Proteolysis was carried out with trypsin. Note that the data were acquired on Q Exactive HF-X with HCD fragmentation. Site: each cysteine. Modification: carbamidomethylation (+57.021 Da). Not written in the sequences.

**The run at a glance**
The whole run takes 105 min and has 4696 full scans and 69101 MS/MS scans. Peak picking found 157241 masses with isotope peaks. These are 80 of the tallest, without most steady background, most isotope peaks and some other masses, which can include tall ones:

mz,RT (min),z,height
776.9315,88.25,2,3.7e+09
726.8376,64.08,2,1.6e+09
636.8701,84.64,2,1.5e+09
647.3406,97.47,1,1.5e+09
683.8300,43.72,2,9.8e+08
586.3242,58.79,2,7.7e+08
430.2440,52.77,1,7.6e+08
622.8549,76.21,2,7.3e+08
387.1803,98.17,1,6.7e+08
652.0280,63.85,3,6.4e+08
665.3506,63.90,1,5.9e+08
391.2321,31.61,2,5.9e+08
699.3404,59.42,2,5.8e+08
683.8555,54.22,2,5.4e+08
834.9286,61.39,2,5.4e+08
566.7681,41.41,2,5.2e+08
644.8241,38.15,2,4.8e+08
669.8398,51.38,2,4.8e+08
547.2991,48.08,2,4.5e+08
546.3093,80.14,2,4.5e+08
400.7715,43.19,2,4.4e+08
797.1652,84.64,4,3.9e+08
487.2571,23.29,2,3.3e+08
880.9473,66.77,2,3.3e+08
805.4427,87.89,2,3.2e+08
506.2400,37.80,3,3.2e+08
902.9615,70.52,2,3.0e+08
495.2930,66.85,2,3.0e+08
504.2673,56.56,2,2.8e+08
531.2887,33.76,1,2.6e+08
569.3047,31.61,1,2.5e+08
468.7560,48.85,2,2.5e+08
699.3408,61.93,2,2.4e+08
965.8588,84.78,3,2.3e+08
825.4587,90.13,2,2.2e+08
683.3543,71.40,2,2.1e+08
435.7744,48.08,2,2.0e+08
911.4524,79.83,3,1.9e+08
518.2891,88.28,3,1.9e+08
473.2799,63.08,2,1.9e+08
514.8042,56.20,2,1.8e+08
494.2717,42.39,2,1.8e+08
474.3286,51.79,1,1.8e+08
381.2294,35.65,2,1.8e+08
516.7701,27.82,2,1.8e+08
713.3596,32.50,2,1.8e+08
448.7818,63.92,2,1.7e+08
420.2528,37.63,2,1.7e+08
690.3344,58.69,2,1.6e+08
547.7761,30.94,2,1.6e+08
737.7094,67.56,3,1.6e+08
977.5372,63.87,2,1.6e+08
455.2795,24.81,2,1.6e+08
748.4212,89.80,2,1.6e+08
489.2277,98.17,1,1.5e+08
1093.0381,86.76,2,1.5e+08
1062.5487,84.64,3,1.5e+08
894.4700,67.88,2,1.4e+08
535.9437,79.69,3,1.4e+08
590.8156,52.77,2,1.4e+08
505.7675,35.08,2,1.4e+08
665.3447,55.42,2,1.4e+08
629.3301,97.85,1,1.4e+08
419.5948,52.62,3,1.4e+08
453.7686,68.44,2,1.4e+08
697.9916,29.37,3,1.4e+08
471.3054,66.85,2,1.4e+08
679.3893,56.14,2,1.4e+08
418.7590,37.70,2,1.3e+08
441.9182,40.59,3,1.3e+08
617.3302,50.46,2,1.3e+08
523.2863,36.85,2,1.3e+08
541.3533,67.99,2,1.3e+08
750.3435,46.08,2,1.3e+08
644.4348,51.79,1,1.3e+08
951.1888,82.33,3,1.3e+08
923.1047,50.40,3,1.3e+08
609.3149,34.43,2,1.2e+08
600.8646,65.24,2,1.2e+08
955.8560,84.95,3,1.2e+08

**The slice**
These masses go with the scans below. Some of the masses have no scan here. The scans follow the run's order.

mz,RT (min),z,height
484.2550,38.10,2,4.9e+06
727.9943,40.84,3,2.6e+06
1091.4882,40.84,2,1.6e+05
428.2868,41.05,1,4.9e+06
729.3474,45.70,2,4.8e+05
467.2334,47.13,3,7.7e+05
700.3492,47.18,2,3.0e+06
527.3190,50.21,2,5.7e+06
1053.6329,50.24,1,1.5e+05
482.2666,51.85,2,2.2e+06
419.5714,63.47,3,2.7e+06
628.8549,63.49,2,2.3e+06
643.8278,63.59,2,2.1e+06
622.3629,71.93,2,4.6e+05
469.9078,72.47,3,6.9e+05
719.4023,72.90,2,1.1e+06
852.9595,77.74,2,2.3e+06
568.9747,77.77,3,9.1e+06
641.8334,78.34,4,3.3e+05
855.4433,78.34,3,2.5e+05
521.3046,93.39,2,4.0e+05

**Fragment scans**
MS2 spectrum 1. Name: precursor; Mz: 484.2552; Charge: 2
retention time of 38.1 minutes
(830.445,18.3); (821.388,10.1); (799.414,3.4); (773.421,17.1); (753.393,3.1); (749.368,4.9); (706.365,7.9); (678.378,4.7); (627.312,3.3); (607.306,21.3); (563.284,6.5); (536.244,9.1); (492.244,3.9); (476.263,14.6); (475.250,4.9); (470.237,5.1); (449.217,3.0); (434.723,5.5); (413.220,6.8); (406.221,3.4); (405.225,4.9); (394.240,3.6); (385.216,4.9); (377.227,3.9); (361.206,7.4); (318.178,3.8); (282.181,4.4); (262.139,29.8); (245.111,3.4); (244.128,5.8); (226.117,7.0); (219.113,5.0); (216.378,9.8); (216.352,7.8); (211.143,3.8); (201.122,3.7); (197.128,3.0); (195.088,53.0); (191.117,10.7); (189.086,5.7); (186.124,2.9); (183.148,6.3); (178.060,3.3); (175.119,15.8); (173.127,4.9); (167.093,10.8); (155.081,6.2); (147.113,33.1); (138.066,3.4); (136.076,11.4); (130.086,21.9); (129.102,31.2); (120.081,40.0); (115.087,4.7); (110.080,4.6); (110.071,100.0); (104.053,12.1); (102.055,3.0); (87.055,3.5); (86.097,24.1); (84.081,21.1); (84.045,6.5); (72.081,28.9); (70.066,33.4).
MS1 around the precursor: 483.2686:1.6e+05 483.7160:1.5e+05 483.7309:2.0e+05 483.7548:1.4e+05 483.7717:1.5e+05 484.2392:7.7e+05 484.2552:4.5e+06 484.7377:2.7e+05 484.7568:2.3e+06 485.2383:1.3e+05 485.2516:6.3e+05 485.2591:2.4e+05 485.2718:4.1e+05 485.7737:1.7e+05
Leading candidate: HGPLAMVDK (99%)
Assigned peaks: Imm-P (70.066), Imm-V (72.081), Imm-K-NH3 (84.081), Imm-L/I (86.097), Imm-M (104.053), Imm-H (110.071), y1-H2O (129.102), y1-NH3 (130.086), y1 (147.113), internal GP (155.081), a2 (167.093), internal PL-CO (183.148), b2 (195.088), internal PL (211.143), y2-H2O (244.128), y2-NH3 (245.111), y2 (262.139), internal PLA (282.181), y3 (361.206), a4 (377.227), b4 (405.225), internal PLAM (413.220), precursor-H2O++ (475.250), b5 (476.263), y4 (492.244), y5 (563.284), b6 (607.306), internal PLAMVD (627.312), a7 (678.378), b7 (706.365), y7 (773.421), b8 (821.388), y8 (830.445)

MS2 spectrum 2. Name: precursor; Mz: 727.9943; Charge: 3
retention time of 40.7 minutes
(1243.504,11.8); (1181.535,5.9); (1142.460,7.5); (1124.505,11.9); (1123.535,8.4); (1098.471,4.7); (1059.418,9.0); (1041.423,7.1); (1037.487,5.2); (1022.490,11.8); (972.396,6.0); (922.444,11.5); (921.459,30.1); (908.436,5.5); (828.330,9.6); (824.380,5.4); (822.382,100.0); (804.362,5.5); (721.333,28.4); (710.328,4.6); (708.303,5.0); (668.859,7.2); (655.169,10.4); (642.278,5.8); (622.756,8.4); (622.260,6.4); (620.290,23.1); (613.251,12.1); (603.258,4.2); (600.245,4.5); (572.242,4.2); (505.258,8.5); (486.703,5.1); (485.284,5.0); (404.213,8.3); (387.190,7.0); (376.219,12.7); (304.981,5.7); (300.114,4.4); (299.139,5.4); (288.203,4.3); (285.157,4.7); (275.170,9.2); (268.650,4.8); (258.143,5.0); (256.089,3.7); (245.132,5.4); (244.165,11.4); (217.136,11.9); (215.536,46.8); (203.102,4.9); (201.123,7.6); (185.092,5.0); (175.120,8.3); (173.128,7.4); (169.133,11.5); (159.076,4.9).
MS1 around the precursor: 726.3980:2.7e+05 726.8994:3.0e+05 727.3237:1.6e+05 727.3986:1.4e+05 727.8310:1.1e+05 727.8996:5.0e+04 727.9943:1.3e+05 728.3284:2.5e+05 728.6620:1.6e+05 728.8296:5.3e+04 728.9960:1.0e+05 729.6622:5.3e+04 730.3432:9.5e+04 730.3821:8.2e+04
Leading candidate: LMEMHGESGSTTVTTDETGAK (99%)
Assigned peaks: internal TG (159.076), internal TT-H2O (185.092), y2-NH3 (201.123), internal TT (203.102), a2 (217.136), b2 (245.132), y3-NH3 (258.143), y3 (275.170), y4 (376.219), b9++ (486.703), y5 (505.258), y6-NH3 (603.258), y6 (620.290), b12-H2O++ (622.260), b12-H2O++ isotope (622.756), b5 (642.278), y7 (721.333), y8-H2O (804.362), y8 (822.382), b7 (828.330), y9 (921.459), b9 (972.396), y10 (1022.490), b10-H2O (1041.423), b10 (1059.418), y11 (1123.535), b11-H2O (1142.460), b12-H2O (1243.504)

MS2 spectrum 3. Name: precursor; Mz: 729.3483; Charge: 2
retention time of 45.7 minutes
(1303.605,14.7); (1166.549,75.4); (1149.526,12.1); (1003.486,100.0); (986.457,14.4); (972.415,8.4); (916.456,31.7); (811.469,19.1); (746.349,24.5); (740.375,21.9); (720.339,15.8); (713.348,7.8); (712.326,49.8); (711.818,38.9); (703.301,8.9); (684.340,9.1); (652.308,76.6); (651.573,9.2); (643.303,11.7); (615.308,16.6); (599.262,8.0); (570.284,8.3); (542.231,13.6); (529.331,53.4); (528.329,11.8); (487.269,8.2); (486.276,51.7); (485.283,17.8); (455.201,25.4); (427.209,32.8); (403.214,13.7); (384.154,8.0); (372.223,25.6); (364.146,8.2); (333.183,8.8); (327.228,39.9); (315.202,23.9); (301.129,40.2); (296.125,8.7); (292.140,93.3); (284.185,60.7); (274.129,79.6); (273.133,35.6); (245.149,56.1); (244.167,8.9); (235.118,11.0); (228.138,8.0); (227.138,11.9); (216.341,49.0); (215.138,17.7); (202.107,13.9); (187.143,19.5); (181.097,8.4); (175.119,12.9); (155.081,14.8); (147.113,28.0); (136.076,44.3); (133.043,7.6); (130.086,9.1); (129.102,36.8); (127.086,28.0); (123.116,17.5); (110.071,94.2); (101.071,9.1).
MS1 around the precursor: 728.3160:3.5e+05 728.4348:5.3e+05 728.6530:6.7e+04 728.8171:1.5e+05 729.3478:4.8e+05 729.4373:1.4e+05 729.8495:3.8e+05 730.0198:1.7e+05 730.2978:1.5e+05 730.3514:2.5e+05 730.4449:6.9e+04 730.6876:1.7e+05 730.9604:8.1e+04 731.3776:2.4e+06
Leading candidate: GPHYSGIMENGPAK (99%)
Assigned peaks: Imm-H (110.071), a2 (127.086), y1-H2O (129.102), y1-NH3 (130.086), Imm-Y (136.076), y1 (147.113), b2 (155.081), internal PH (235.118), internal HY-CO (273.133), b3-H2O (274.129), b3 (292.140), internal HY (301.129), y3 (315.202), y4 (372.223), a4 (427.209), b4 (455.201), b5 (542.231), b6 (599.262), y6 (615.308), y12-H2O++ (643.303), y12++ (652.308), precursor-H2O++ (720.339), y7 (746.349), y9 (916.456), b9 (972.415), y10-NH3 (986.457), y10 (1003.486), y11-NH3 (1149.526), y11 (1166.549), y12 (1303.605)

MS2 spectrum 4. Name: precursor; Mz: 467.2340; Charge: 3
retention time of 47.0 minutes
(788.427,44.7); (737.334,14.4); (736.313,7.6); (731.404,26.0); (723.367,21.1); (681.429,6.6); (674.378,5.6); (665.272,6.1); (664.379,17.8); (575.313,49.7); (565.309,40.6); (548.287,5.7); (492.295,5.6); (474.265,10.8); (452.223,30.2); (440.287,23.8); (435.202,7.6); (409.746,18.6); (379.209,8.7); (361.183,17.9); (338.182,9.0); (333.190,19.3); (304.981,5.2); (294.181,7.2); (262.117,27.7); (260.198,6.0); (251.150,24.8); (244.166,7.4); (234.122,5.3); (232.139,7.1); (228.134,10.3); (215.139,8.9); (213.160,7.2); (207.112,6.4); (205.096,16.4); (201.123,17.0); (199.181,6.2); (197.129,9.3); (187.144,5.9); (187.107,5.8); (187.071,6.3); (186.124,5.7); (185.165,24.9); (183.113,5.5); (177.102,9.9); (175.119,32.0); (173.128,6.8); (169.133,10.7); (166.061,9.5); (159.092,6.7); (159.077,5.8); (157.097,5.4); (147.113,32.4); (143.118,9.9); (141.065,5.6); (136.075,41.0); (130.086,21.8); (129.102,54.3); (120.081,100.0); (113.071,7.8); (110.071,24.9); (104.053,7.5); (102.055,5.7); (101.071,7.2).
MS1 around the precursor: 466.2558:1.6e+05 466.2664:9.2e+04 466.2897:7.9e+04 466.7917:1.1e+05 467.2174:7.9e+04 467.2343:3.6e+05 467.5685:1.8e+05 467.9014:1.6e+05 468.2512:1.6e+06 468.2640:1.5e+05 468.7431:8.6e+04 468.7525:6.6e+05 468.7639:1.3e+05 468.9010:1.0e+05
Leading candidate: DKEEYAVINYR (99%)
Assigned peaks: Imm-E (102.055), Imm-Y (136.075), y1 (175.119), y2 (338.182), y3-NH3 (435.202), y3 (452.223), y4-NH3 (548.287), y4 (565.309), y5 (664.379), b5 (665.272), b6 (736.313)

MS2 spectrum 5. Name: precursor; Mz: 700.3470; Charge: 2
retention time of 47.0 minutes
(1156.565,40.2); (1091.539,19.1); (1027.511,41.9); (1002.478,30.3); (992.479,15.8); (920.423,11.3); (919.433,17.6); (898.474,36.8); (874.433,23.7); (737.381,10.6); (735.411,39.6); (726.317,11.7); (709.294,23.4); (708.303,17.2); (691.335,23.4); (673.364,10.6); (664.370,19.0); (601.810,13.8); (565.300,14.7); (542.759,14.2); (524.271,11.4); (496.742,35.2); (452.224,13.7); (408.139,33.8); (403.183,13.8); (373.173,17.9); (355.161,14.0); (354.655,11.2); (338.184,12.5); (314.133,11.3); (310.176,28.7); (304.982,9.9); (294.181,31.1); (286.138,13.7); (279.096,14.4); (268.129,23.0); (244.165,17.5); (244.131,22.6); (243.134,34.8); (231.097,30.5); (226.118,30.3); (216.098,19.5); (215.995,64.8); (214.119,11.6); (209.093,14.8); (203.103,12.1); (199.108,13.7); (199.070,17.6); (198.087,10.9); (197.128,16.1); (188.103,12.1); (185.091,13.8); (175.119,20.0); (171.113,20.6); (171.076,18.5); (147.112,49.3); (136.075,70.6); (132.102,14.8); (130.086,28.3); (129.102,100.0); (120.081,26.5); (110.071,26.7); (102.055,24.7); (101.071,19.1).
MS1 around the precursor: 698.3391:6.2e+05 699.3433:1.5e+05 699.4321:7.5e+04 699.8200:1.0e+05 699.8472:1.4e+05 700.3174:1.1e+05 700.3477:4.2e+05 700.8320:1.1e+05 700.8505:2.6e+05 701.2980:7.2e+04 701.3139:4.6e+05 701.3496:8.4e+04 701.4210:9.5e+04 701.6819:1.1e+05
The same neutral mass as scan 4, in a different charge state and at about the same time. Shared peaks include that scan's y1, y2, y3, y4 and y5.
Leading candidate: DKEEYAVINYR (99%)
Assigned peaks: Imm-E (102.055), Imm-Y (136.075), y1 (175.119), b2-H2O (226.118), b2 (244.131), y2 (338.184), b3-H2O (355.161), b3 (373.173), y3 (452.224), y4 (565.300), y5 (664.370), precursor-H2O++ (691.335), y6 (735.411), y7 (898.474), y8 (1027.511), y9 (1156.565)

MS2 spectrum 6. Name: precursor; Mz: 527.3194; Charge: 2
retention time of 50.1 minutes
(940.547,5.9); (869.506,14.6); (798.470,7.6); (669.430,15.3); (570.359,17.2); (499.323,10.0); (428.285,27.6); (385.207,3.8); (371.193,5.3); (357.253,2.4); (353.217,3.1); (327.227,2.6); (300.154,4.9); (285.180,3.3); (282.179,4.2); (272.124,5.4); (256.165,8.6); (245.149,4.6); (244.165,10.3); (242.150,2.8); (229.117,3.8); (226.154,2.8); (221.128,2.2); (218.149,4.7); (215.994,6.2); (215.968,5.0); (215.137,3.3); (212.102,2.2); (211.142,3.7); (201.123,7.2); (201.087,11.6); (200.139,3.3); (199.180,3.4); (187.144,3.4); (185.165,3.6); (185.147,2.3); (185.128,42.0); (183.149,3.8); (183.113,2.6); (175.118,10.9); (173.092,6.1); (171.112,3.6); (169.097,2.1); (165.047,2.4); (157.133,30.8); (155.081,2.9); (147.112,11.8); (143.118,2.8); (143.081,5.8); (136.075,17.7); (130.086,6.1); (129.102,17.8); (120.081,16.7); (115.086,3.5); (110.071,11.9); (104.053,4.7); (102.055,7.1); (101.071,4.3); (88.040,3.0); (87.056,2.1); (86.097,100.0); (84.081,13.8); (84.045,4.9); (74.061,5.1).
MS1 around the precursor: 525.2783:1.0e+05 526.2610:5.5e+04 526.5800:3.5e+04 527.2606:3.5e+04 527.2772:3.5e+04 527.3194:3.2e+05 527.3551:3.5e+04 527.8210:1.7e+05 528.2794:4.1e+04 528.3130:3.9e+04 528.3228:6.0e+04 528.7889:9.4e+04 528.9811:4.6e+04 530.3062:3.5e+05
Leading candidate: IAAEVAAPLAK (99%)
Assigned peaks: Imm-E-H2O (84.045), Imm-K-NH3 (84.081), Imm-L/I (86.097), Imm-E (102.055), internal AA-CO (115.086), y1-H2O (129.102), y1-NH3 (130.086), internal AA (143.081), internal VA-CO (143.118), y1 (147.112), a2 (157.133), internal AP (169.097), internal VA (171.112), internal AE-CO (173.092), internal PL-CO (183.149), b2 (185.128), y2-H2O (200.139), internal AE (201.087), y2-NH3 (201.123), internal PL (211.142), y2 (218.149), internal EV (229.117), internal VAA (242.150), b3 (256.165), internal AAE (272.124), internal APL (282.179), internal AEV (300.154), internal AAPL (353.217), internal AAEV (371.193), b4 (385.207), y4 (428.285), y5 (499.323), y6 (570.359), y7 (669.430), y8 (798.470), y9 (869.506), y10 (940.547)

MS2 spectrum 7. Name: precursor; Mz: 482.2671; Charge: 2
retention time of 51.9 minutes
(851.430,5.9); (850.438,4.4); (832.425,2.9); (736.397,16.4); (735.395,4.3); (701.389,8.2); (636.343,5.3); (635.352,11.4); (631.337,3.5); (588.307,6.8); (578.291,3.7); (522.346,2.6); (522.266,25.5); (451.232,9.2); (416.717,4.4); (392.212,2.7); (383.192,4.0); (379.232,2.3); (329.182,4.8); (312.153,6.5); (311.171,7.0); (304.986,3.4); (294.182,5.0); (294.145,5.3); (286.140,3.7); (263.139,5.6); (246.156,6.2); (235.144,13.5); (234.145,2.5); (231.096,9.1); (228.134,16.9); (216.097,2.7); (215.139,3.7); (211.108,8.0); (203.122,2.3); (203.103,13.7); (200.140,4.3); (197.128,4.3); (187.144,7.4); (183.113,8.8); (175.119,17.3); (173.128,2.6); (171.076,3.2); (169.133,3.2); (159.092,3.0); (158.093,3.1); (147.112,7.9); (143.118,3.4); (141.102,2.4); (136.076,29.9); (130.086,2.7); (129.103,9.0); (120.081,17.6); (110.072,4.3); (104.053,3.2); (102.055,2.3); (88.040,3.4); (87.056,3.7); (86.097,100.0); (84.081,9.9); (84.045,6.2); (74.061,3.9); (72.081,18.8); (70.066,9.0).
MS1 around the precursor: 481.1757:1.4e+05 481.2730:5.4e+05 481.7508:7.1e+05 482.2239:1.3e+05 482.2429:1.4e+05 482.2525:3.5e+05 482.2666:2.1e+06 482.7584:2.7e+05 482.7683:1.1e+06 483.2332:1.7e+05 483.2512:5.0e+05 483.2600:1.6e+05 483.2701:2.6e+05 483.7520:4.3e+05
Leading candidate: LNTLAFER (99%)
Assigned peaks: Imm-T (74.061), Imm-E-H2O (84.045), Imm-L/I (86.097), Imm-N (87.056), Imm-E (102.055), Imm-F (120.081), y1-NH3 (158.093), y1 (175.119), internal TL-CO (187.144), internal TL-H2O (197.128), a2 (200.140), b2-NH3 (211.108), internal TL (215.139), internal NT (216.097), b2 (228.134), b3-H2O (311.171), b3-NH3 (312.153), b3 (329.182), y7-H2O++ (416.717), y3 (451.232), y4 (522.266), y5 (635.352), y6 (736.397), y7-H2O (832.425), y7 (850.438)

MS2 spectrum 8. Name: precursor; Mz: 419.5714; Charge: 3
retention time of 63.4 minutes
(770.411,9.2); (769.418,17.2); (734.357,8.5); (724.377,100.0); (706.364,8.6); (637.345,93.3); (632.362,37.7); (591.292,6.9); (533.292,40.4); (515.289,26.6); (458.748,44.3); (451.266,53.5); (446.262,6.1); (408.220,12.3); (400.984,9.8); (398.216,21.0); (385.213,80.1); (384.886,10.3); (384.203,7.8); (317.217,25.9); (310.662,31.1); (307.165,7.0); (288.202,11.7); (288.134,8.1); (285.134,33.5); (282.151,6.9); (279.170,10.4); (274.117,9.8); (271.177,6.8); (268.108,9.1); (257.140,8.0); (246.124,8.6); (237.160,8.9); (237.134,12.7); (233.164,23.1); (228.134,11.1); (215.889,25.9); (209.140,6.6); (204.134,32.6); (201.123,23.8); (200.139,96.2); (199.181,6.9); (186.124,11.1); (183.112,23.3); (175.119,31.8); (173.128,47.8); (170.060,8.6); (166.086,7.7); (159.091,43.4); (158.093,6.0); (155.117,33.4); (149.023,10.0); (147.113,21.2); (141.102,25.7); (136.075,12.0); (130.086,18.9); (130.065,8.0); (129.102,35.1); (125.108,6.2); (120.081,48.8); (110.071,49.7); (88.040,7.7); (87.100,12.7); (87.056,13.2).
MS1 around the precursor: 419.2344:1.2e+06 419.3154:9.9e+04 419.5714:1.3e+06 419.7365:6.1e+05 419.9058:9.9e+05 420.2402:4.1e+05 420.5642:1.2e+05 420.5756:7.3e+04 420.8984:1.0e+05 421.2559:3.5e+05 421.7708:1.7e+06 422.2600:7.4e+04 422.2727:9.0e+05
Leading candidate: NILFHVSELGK (99%)
Assigned peaks: a1 (87.056), Imm-H (110.071), Imm-F (120.081), y1-H2O (129.102), y1-NH3 (130.086), y1 (147.113), y2-H2O (186.124), a2 (200.139), y2 (204.134), b2 (228.134), y3 (317.217), internal FHV (384.203), y7++ (385.213), internal LFH (398.216), y4 (446.262), y8++ (458.748), y9++ (515.289), y5 (533.292), y6 (632.362), y7 (769.418)

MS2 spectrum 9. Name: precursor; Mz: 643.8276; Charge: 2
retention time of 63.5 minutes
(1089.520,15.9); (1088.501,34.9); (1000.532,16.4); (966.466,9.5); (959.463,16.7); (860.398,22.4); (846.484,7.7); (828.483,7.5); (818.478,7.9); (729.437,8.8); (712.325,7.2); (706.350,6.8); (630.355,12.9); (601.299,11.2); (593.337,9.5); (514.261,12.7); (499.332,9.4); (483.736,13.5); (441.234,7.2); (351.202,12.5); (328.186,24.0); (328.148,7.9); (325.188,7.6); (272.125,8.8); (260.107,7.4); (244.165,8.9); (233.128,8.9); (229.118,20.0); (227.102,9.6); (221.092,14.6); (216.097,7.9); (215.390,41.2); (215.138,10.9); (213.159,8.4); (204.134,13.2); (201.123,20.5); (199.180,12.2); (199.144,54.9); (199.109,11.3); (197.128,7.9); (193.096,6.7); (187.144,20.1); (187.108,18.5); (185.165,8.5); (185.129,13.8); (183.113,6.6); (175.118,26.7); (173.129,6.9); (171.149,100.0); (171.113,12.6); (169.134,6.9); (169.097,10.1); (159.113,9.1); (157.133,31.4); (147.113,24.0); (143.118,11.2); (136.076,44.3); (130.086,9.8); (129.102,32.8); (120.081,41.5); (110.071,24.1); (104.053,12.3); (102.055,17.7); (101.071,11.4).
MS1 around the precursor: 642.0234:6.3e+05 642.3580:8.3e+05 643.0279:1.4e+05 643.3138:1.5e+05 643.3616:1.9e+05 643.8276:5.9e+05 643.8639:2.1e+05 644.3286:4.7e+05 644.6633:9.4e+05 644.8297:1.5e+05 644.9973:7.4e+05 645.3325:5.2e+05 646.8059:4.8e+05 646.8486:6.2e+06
Leading candidate: VVEVMQSYFGK (99%)
Assigned peaks: Imm-Q (101.071), Imm-E (102.055), Imm-M (104.053), Imm-F (120.081), y1-H2O (129.102), y1-NH3 (130.086), Imm-Y (136.076), y1 (147.113), a2 (171.149), y2-NH3 (187.108), b2 (199.144), internal VE-CO (201.123), y2 (204.134), internal QS (216.097), internal VE (229.118), internal MQ (260.107), b3 (328.186), y3 (351.202), y4 (514.261), y5 (601.299), y6-NH3 (712.325), y7 (860.398), y8 (959.463), y9 (1088.501)

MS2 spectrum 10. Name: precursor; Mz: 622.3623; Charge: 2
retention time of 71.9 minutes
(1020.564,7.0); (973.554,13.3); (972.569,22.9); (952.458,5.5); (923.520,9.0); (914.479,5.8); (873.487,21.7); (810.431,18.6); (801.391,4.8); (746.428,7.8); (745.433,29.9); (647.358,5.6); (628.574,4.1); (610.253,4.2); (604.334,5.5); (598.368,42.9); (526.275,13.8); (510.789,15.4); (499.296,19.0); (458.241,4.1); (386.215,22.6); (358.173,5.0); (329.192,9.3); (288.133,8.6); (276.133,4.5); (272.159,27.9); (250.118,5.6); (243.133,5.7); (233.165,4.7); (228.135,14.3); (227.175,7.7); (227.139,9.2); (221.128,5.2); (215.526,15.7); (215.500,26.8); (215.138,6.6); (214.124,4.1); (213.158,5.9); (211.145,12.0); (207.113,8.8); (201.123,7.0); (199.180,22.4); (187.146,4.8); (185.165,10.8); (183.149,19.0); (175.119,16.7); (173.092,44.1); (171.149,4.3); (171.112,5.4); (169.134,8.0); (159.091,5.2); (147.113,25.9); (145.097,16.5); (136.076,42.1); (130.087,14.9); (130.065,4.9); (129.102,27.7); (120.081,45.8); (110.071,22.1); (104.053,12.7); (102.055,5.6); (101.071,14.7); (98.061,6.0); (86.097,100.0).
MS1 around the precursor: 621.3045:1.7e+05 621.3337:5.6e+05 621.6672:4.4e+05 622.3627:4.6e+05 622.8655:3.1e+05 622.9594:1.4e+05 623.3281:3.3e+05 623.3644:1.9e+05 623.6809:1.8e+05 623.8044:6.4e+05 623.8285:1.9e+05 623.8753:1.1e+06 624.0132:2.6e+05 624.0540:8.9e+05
Leading candidate: TAVVQFVLGPGR (99%)
Assigned peaks: Imm-L/I (86.097), Imm-Q (101.071), Imm-F (120.081), a2 (145.097), internal AV (171.112), b2 (173.092), y1 (175.119), internal VL-CO (185.165), internal VL (213.158), internal VQ (228.135), b3 (272.159), internal QF (276.133), y3 (329.192), y4 (386.215), b5 (499.296), y6 (598.368), b7 (745.433), y8 (873.487), y9 (972.569)

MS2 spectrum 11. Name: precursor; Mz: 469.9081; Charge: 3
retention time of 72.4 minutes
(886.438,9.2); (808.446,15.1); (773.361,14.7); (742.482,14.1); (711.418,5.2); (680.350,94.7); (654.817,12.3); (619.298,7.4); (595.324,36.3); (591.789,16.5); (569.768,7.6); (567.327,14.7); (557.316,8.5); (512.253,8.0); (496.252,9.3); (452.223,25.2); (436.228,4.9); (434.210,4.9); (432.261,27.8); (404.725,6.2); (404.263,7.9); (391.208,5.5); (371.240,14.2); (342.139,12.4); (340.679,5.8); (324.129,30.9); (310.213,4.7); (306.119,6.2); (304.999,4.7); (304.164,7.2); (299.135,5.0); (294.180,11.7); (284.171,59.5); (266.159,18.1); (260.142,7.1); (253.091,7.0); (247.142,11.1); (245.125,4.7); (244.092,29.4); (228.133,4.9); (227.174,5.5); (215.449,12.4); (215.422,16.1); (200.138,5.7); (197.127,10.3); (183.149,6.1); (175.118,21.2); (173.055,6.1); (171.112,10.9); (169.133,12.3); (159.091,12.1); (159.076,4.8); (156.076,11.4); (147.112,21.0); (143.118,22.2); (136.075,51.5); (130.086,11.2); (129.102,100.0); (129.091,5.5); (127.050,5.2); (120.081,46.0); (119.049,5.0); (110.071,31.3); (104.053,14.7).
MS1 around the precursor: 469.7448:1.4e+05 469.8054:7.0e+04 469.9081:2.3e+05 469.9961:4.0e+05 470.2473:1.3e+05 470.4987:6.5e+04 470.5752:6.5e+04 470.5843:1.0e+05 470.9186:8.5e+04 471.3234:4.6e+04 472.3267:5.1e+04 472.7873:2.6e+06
Leading candidate: VAVDHLSFNMFK (99%)
Assigned peaks: Imm-M (104.053), Imm-H (110.071), Imm-F (120.081), y1-H2O (129.102), y1-NH3 (130.086), a2 (143.118), y1 (147.112), b2 (171.112), y2 (294.180), y8++ (512.253), y9++ (569.768), y10++ (619.298), y11++ (654.817), y6 (773.361), y7 (886.438)

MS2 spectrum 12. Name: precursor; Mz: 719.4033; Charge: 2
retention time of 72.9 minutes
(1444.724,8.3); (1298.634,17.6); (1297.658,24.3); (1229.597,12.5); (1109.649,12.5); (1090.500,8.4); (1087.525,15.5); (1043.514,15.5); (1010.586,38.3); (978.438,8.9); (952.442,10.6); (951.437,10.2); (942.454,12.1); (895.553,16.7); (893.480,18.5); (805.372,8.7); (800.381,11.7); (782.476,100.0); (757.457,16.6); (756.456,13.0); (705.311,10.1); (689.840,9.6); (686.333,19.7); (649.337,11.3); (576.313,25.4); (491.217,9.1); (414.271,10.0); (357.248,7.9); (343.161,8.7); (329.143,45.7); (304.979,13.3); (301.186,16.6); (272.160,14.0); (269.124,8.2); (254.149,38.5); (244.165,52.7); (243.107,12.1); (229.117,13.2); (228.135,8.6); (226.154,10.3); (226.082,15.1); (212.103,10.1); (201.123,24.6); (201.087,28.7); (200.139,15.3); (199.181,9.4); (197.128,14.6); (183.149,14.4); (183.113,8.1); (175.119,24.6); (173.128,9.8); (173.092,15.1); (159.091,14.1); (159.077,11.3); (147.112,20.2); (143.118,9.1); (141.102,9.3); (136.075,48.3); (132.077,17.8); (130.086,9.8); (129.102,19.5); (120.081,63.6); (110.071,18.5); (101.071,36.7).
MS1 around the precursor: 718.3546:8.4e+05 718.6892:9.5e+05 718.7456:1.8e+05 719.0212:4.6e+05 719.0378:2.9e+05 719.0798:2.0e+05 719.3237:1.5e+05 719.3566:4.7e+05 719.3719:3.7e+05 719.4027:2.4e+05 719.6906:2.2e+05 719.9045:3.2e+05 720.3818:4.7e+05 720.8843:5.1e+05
Leading candidate: AEQVDIPGLTLGPK (99%)
Assigned peaks: Imm-Q (101.071), y1-H2O (129.102), y1-NH3 (130.086), y1 (147.112), a2 (173.092), b2 (201.087), y2-H2O (226.154), y2 (244.165), internal GLT-H2O (254.149), internal GLT (272.160), y3 (301.186), b3 (329.143), internal QVD (343.161), y4 (414.271), y8 (782.476), y9 (895.553), y10 (1010.586), y11 (1109.649)

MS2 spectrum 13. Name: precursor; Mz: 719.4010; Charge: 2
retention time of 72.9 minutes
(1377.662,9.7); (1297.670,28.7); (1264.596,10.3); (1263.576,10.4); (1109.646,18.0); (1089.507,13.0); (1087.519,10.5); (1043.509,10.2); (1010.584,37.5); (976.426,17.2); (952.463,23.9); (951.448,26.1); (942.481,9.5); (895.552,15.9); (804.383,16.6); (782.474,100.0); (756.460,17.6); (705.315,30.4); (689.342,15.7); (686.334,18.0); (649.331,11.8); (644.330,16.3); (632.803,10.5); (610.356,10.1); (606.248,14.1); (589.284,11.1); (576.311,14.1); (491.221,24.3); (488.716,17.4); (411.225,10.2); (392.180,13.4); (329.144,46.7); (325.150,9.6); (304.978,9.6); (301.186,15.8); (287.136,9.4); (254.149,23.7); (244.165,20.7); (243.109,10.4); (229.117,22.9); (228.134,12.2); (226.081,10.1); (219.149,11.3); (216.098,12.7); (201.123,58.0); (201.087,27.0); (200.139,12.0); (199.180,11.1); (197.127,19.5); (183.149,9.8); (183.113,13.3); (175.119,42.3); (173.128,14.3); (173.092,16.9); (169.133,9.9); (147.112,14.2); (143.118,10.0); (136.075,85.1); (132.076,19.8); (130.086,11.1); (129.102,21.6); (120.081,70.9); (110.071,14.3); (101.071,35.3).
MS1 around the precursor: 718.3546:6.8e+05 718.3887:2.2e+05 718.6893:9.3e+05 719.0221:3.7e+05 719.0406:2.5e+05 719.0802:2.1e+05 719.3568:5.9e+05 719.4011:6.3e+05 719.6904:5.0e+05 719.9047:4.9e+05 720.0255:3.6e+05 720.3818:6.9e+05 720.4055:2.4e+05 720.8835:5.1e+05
Same precursor as scan 12 and at about the same time. The peaks in common include that scan's b3, y1, y2, y3, y8, y9, y10 and y11.
Leading candidate: AEQVDIPGLTLGPK (99%)
Assigned peaks: Imm-Q (101.071), y1-H2O (129.102), y1-NH3 (130.086), y1 (147.112), a2 (173.092), b2 (201.087), y2 (244.165), y3 (301.186), b3 (329.144), y12-H2O++ (610.356), y8 (782.474), y9 (895.552), y10 (1010.584), y11 (1109.646)

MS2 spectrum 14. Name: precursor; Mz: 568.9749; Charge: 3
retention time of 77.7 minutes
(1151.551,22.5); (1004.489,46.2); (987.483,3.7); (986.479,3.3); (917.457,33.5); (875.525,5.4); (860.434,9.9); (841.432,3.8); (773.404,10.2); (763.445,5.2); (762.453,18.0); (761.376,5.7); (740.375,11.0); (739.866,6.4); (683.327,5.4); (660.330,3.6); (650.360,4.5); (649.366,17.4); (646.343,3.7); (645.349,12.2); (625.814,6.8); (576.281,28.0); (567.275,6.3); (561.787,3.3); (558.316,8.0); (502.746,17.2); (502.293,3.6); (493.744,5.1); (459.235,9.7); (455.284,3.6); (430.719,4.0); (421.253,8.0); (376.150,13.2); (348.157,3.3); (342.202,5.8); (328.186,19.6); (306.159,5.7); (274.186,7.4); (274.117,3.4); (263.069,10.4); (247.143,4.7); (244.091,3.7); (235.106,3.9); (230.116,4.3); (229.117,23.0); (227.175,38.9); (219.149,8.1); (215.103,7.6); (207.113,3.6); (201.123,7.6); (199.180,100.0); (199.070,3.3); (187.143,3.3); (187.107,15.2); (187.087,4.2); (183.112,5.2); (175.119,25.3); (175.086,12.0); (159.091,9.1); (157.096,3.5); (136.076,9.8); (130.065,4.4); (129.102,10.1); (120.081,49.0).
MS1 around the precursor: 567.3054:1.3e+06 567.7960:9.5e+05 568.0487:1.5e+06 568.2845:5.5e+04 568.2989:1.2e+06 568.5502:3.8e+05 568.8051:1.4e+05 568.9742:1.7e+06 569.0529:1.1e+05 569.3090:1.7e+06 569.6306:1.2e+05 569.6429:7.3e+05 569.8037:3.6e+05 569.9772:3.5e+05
Leading candidate: LILDVFSGSQSHFVR (99%)
Assigned peaks: Imm-F (120.081), y1 (175.119), internal DV-CO (187.107), a2 (199.180), internal LD-CO (201.123), internal FS-CO (207.113), internal DV (215.103), internal VF-CO (219.149), b2 (227.175), internal LD (229.117), internal FS (235.106), internal VF (247.143), y2 (274.186), internal LDV (328.186), internal ILD (342.202), y3 (421.253), y7++ (430.719), b4 (455.284), y8++ (459.235), y9-H2O++ (493.744), y9++ (502.746), y4 (558.316), y10-H2O++ (567.275), y10++ (576.281), y11++ (625.814), y5 (645.349), y12++ (683.327), y13++ (739.866), y6 (773.404), y7 (860.434), y8 (917.457), y9-H2O (986.479), y9-H2O isotope (987.483), y9 (1004.489), y10 (1151.551)
Further peaks fit a co-eluting peptide: M(+15.99)DIIFVLDR (2+), giving b2 (263.069), b3 (376.150), y4 (502.293), y5 (649.366), y6 (762.453), y7 (875.525)

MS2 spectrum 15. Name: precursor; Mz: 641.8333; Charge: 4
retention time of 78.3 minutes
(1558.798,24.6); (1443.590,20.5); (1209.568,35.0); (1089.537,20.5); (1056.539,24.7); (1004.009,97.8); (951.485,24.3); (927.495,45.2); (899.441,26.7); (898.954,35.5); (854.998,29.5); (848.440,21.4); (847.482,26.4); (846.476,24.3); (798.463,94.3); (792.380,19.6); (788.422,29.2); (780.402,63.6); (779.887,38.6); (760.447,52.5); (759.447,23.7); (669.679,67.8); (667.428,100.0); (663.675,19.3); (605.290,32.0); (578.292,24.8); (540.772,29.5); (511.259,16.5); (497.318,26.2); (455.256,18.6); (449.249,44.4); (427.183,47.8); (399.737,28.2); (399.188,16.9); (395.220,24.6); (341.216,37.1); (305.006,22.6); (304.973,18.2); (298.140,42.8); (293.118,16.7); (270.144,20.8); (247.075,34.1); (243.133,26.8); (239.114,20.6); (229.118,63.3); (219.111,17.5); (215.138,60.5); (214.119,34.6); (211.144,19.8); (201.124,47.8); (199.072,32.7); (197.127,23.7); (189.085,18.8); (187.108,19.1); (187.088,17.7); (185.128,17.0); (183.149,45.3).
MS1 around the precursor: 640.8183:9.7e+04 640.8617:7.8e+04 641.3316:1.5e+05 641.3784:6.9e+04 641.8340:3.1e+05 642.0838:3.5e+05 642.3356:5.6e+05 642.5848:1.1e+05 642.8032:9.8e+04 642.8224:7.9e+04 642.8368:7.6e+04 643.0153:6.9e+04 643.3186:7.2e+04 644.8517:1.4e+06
Leading candidate: ESVELPLTHPELYEEMGIRPPK (90%)
Assigned peaks: internal LP-CO (183.149), internal SV (187.108), a2 (189.085), internal LT-H2O (197.127), b2-H2O (199.072), internal VE-CO (201.124), internal LP (211.144), internal LT (215.138), internal VE (229.118), internal TH (239.114), internal EL (243.133), b3-H2O (298.140), y3 (341.216), y7++ (399.737), b4-H2O (427.183), internal PLTH (449.249), y8-H2O++ (455.256), y4 (497.318), y6 (667.428), y17+++ (669.679), y13++ (779.887), y7 (798.463), y14++ (848.440), y15++ (898.954), y8 (927.495), y17++ (1004.009), y9 (1056.539), y13 (1558.798)

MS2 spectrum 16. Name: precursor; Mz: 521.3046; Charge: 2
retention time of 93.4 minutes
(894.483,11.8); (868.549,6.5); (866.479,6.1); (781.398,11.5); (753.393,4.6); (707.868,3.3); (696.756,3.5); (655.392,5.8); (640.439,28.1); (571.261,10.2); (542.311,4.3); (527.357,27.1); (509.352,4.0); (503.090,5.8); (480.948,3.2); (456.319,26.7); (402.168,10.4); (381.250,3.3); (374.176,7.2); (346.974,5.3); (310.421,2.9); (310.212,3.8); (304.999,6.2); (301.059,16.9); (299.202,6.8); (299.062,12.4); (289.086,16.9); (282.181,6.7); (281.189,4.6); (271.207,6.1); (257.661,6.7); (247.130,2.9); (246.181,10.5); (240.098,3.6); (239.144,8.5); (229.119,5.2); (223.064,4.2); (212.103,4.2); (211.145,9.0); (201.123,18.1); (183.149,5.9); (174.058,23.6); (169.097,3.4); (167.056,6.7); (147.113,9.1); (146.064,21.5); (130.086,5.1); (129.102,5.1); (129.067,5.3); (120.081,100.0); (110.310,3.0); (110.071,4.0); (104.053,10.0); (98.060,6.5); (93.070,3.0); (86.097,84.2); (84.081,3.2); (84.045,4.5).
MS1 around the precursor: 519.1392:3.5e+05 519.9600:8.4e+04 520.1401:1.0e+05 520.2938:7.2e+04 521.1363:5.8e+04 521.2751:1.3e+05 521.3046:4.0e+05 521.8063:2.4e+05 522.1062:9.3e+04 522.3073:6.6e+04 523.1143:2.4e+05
Leading candidate: (+42.01)-MDLIAPIVK (99%)
Assigned peaks: Imm-K-NH3 (84.081), Imm-L/I (86.097), Imm-M (104.053), y1-H2O (129.102), y1-NH3 (130.086), a1 (146.064), y1 (147.113), internal AP (169.097), b1 (174.058), internal PI-CO (183.149), internal DL-CO (201.123), internal PI (211.145), internal DL (229.119), y2 (246.181), internal IAP (282.181), b2 (289.086), internal PIV (310.212), a3 (374.176), internal APIV (381.250), b3 (402.168), y4 (456.319), y5 (527.357), y6 (640.439), y8 (868.549)

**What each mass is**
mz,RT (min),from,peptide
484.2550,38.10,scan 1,HGPLAMVDK
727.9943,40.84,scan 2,LMEMHGESGSTTVTTDETGAK
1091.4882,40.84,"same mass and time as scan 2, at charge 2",LMEMHGESGSTTVTTDETGAK
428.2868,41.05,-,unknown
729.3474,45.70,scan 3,GPHYSGIMENGPAK
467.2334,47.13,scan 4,DKEEYAVINYR
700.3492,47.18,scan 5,DKEEYAVINYR
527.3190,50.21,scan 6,IAAEVAAPLAK
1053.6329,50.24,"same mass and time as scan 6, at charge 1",IAAEVAAPLAK
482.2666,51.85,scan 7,LNTLAFER
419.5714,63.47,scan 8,NILFHVSELGK
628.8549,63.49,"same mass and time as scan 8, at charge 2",NILFHVSELGK
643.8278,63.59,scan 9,VVEVMQSYFGK
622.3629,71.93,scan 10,TAVVQFVLGPGR
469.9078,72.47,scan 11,VAVDHLSFNMFK
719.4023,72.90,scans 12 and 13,AEQVDIPGLTLGPK
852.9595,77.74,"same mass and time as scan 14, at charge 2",LILDVFSGSQSHFVR
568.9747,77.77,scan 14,LILDVFSGSQSHFVR
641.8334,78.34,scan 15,ESVELPLTHPELYEEMGIRPPK
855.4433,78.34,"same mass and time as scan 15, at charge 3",ESVELPLTHPELYEEMGIRPPK
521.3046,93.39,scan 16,(+42.01)-MDLIAPIVK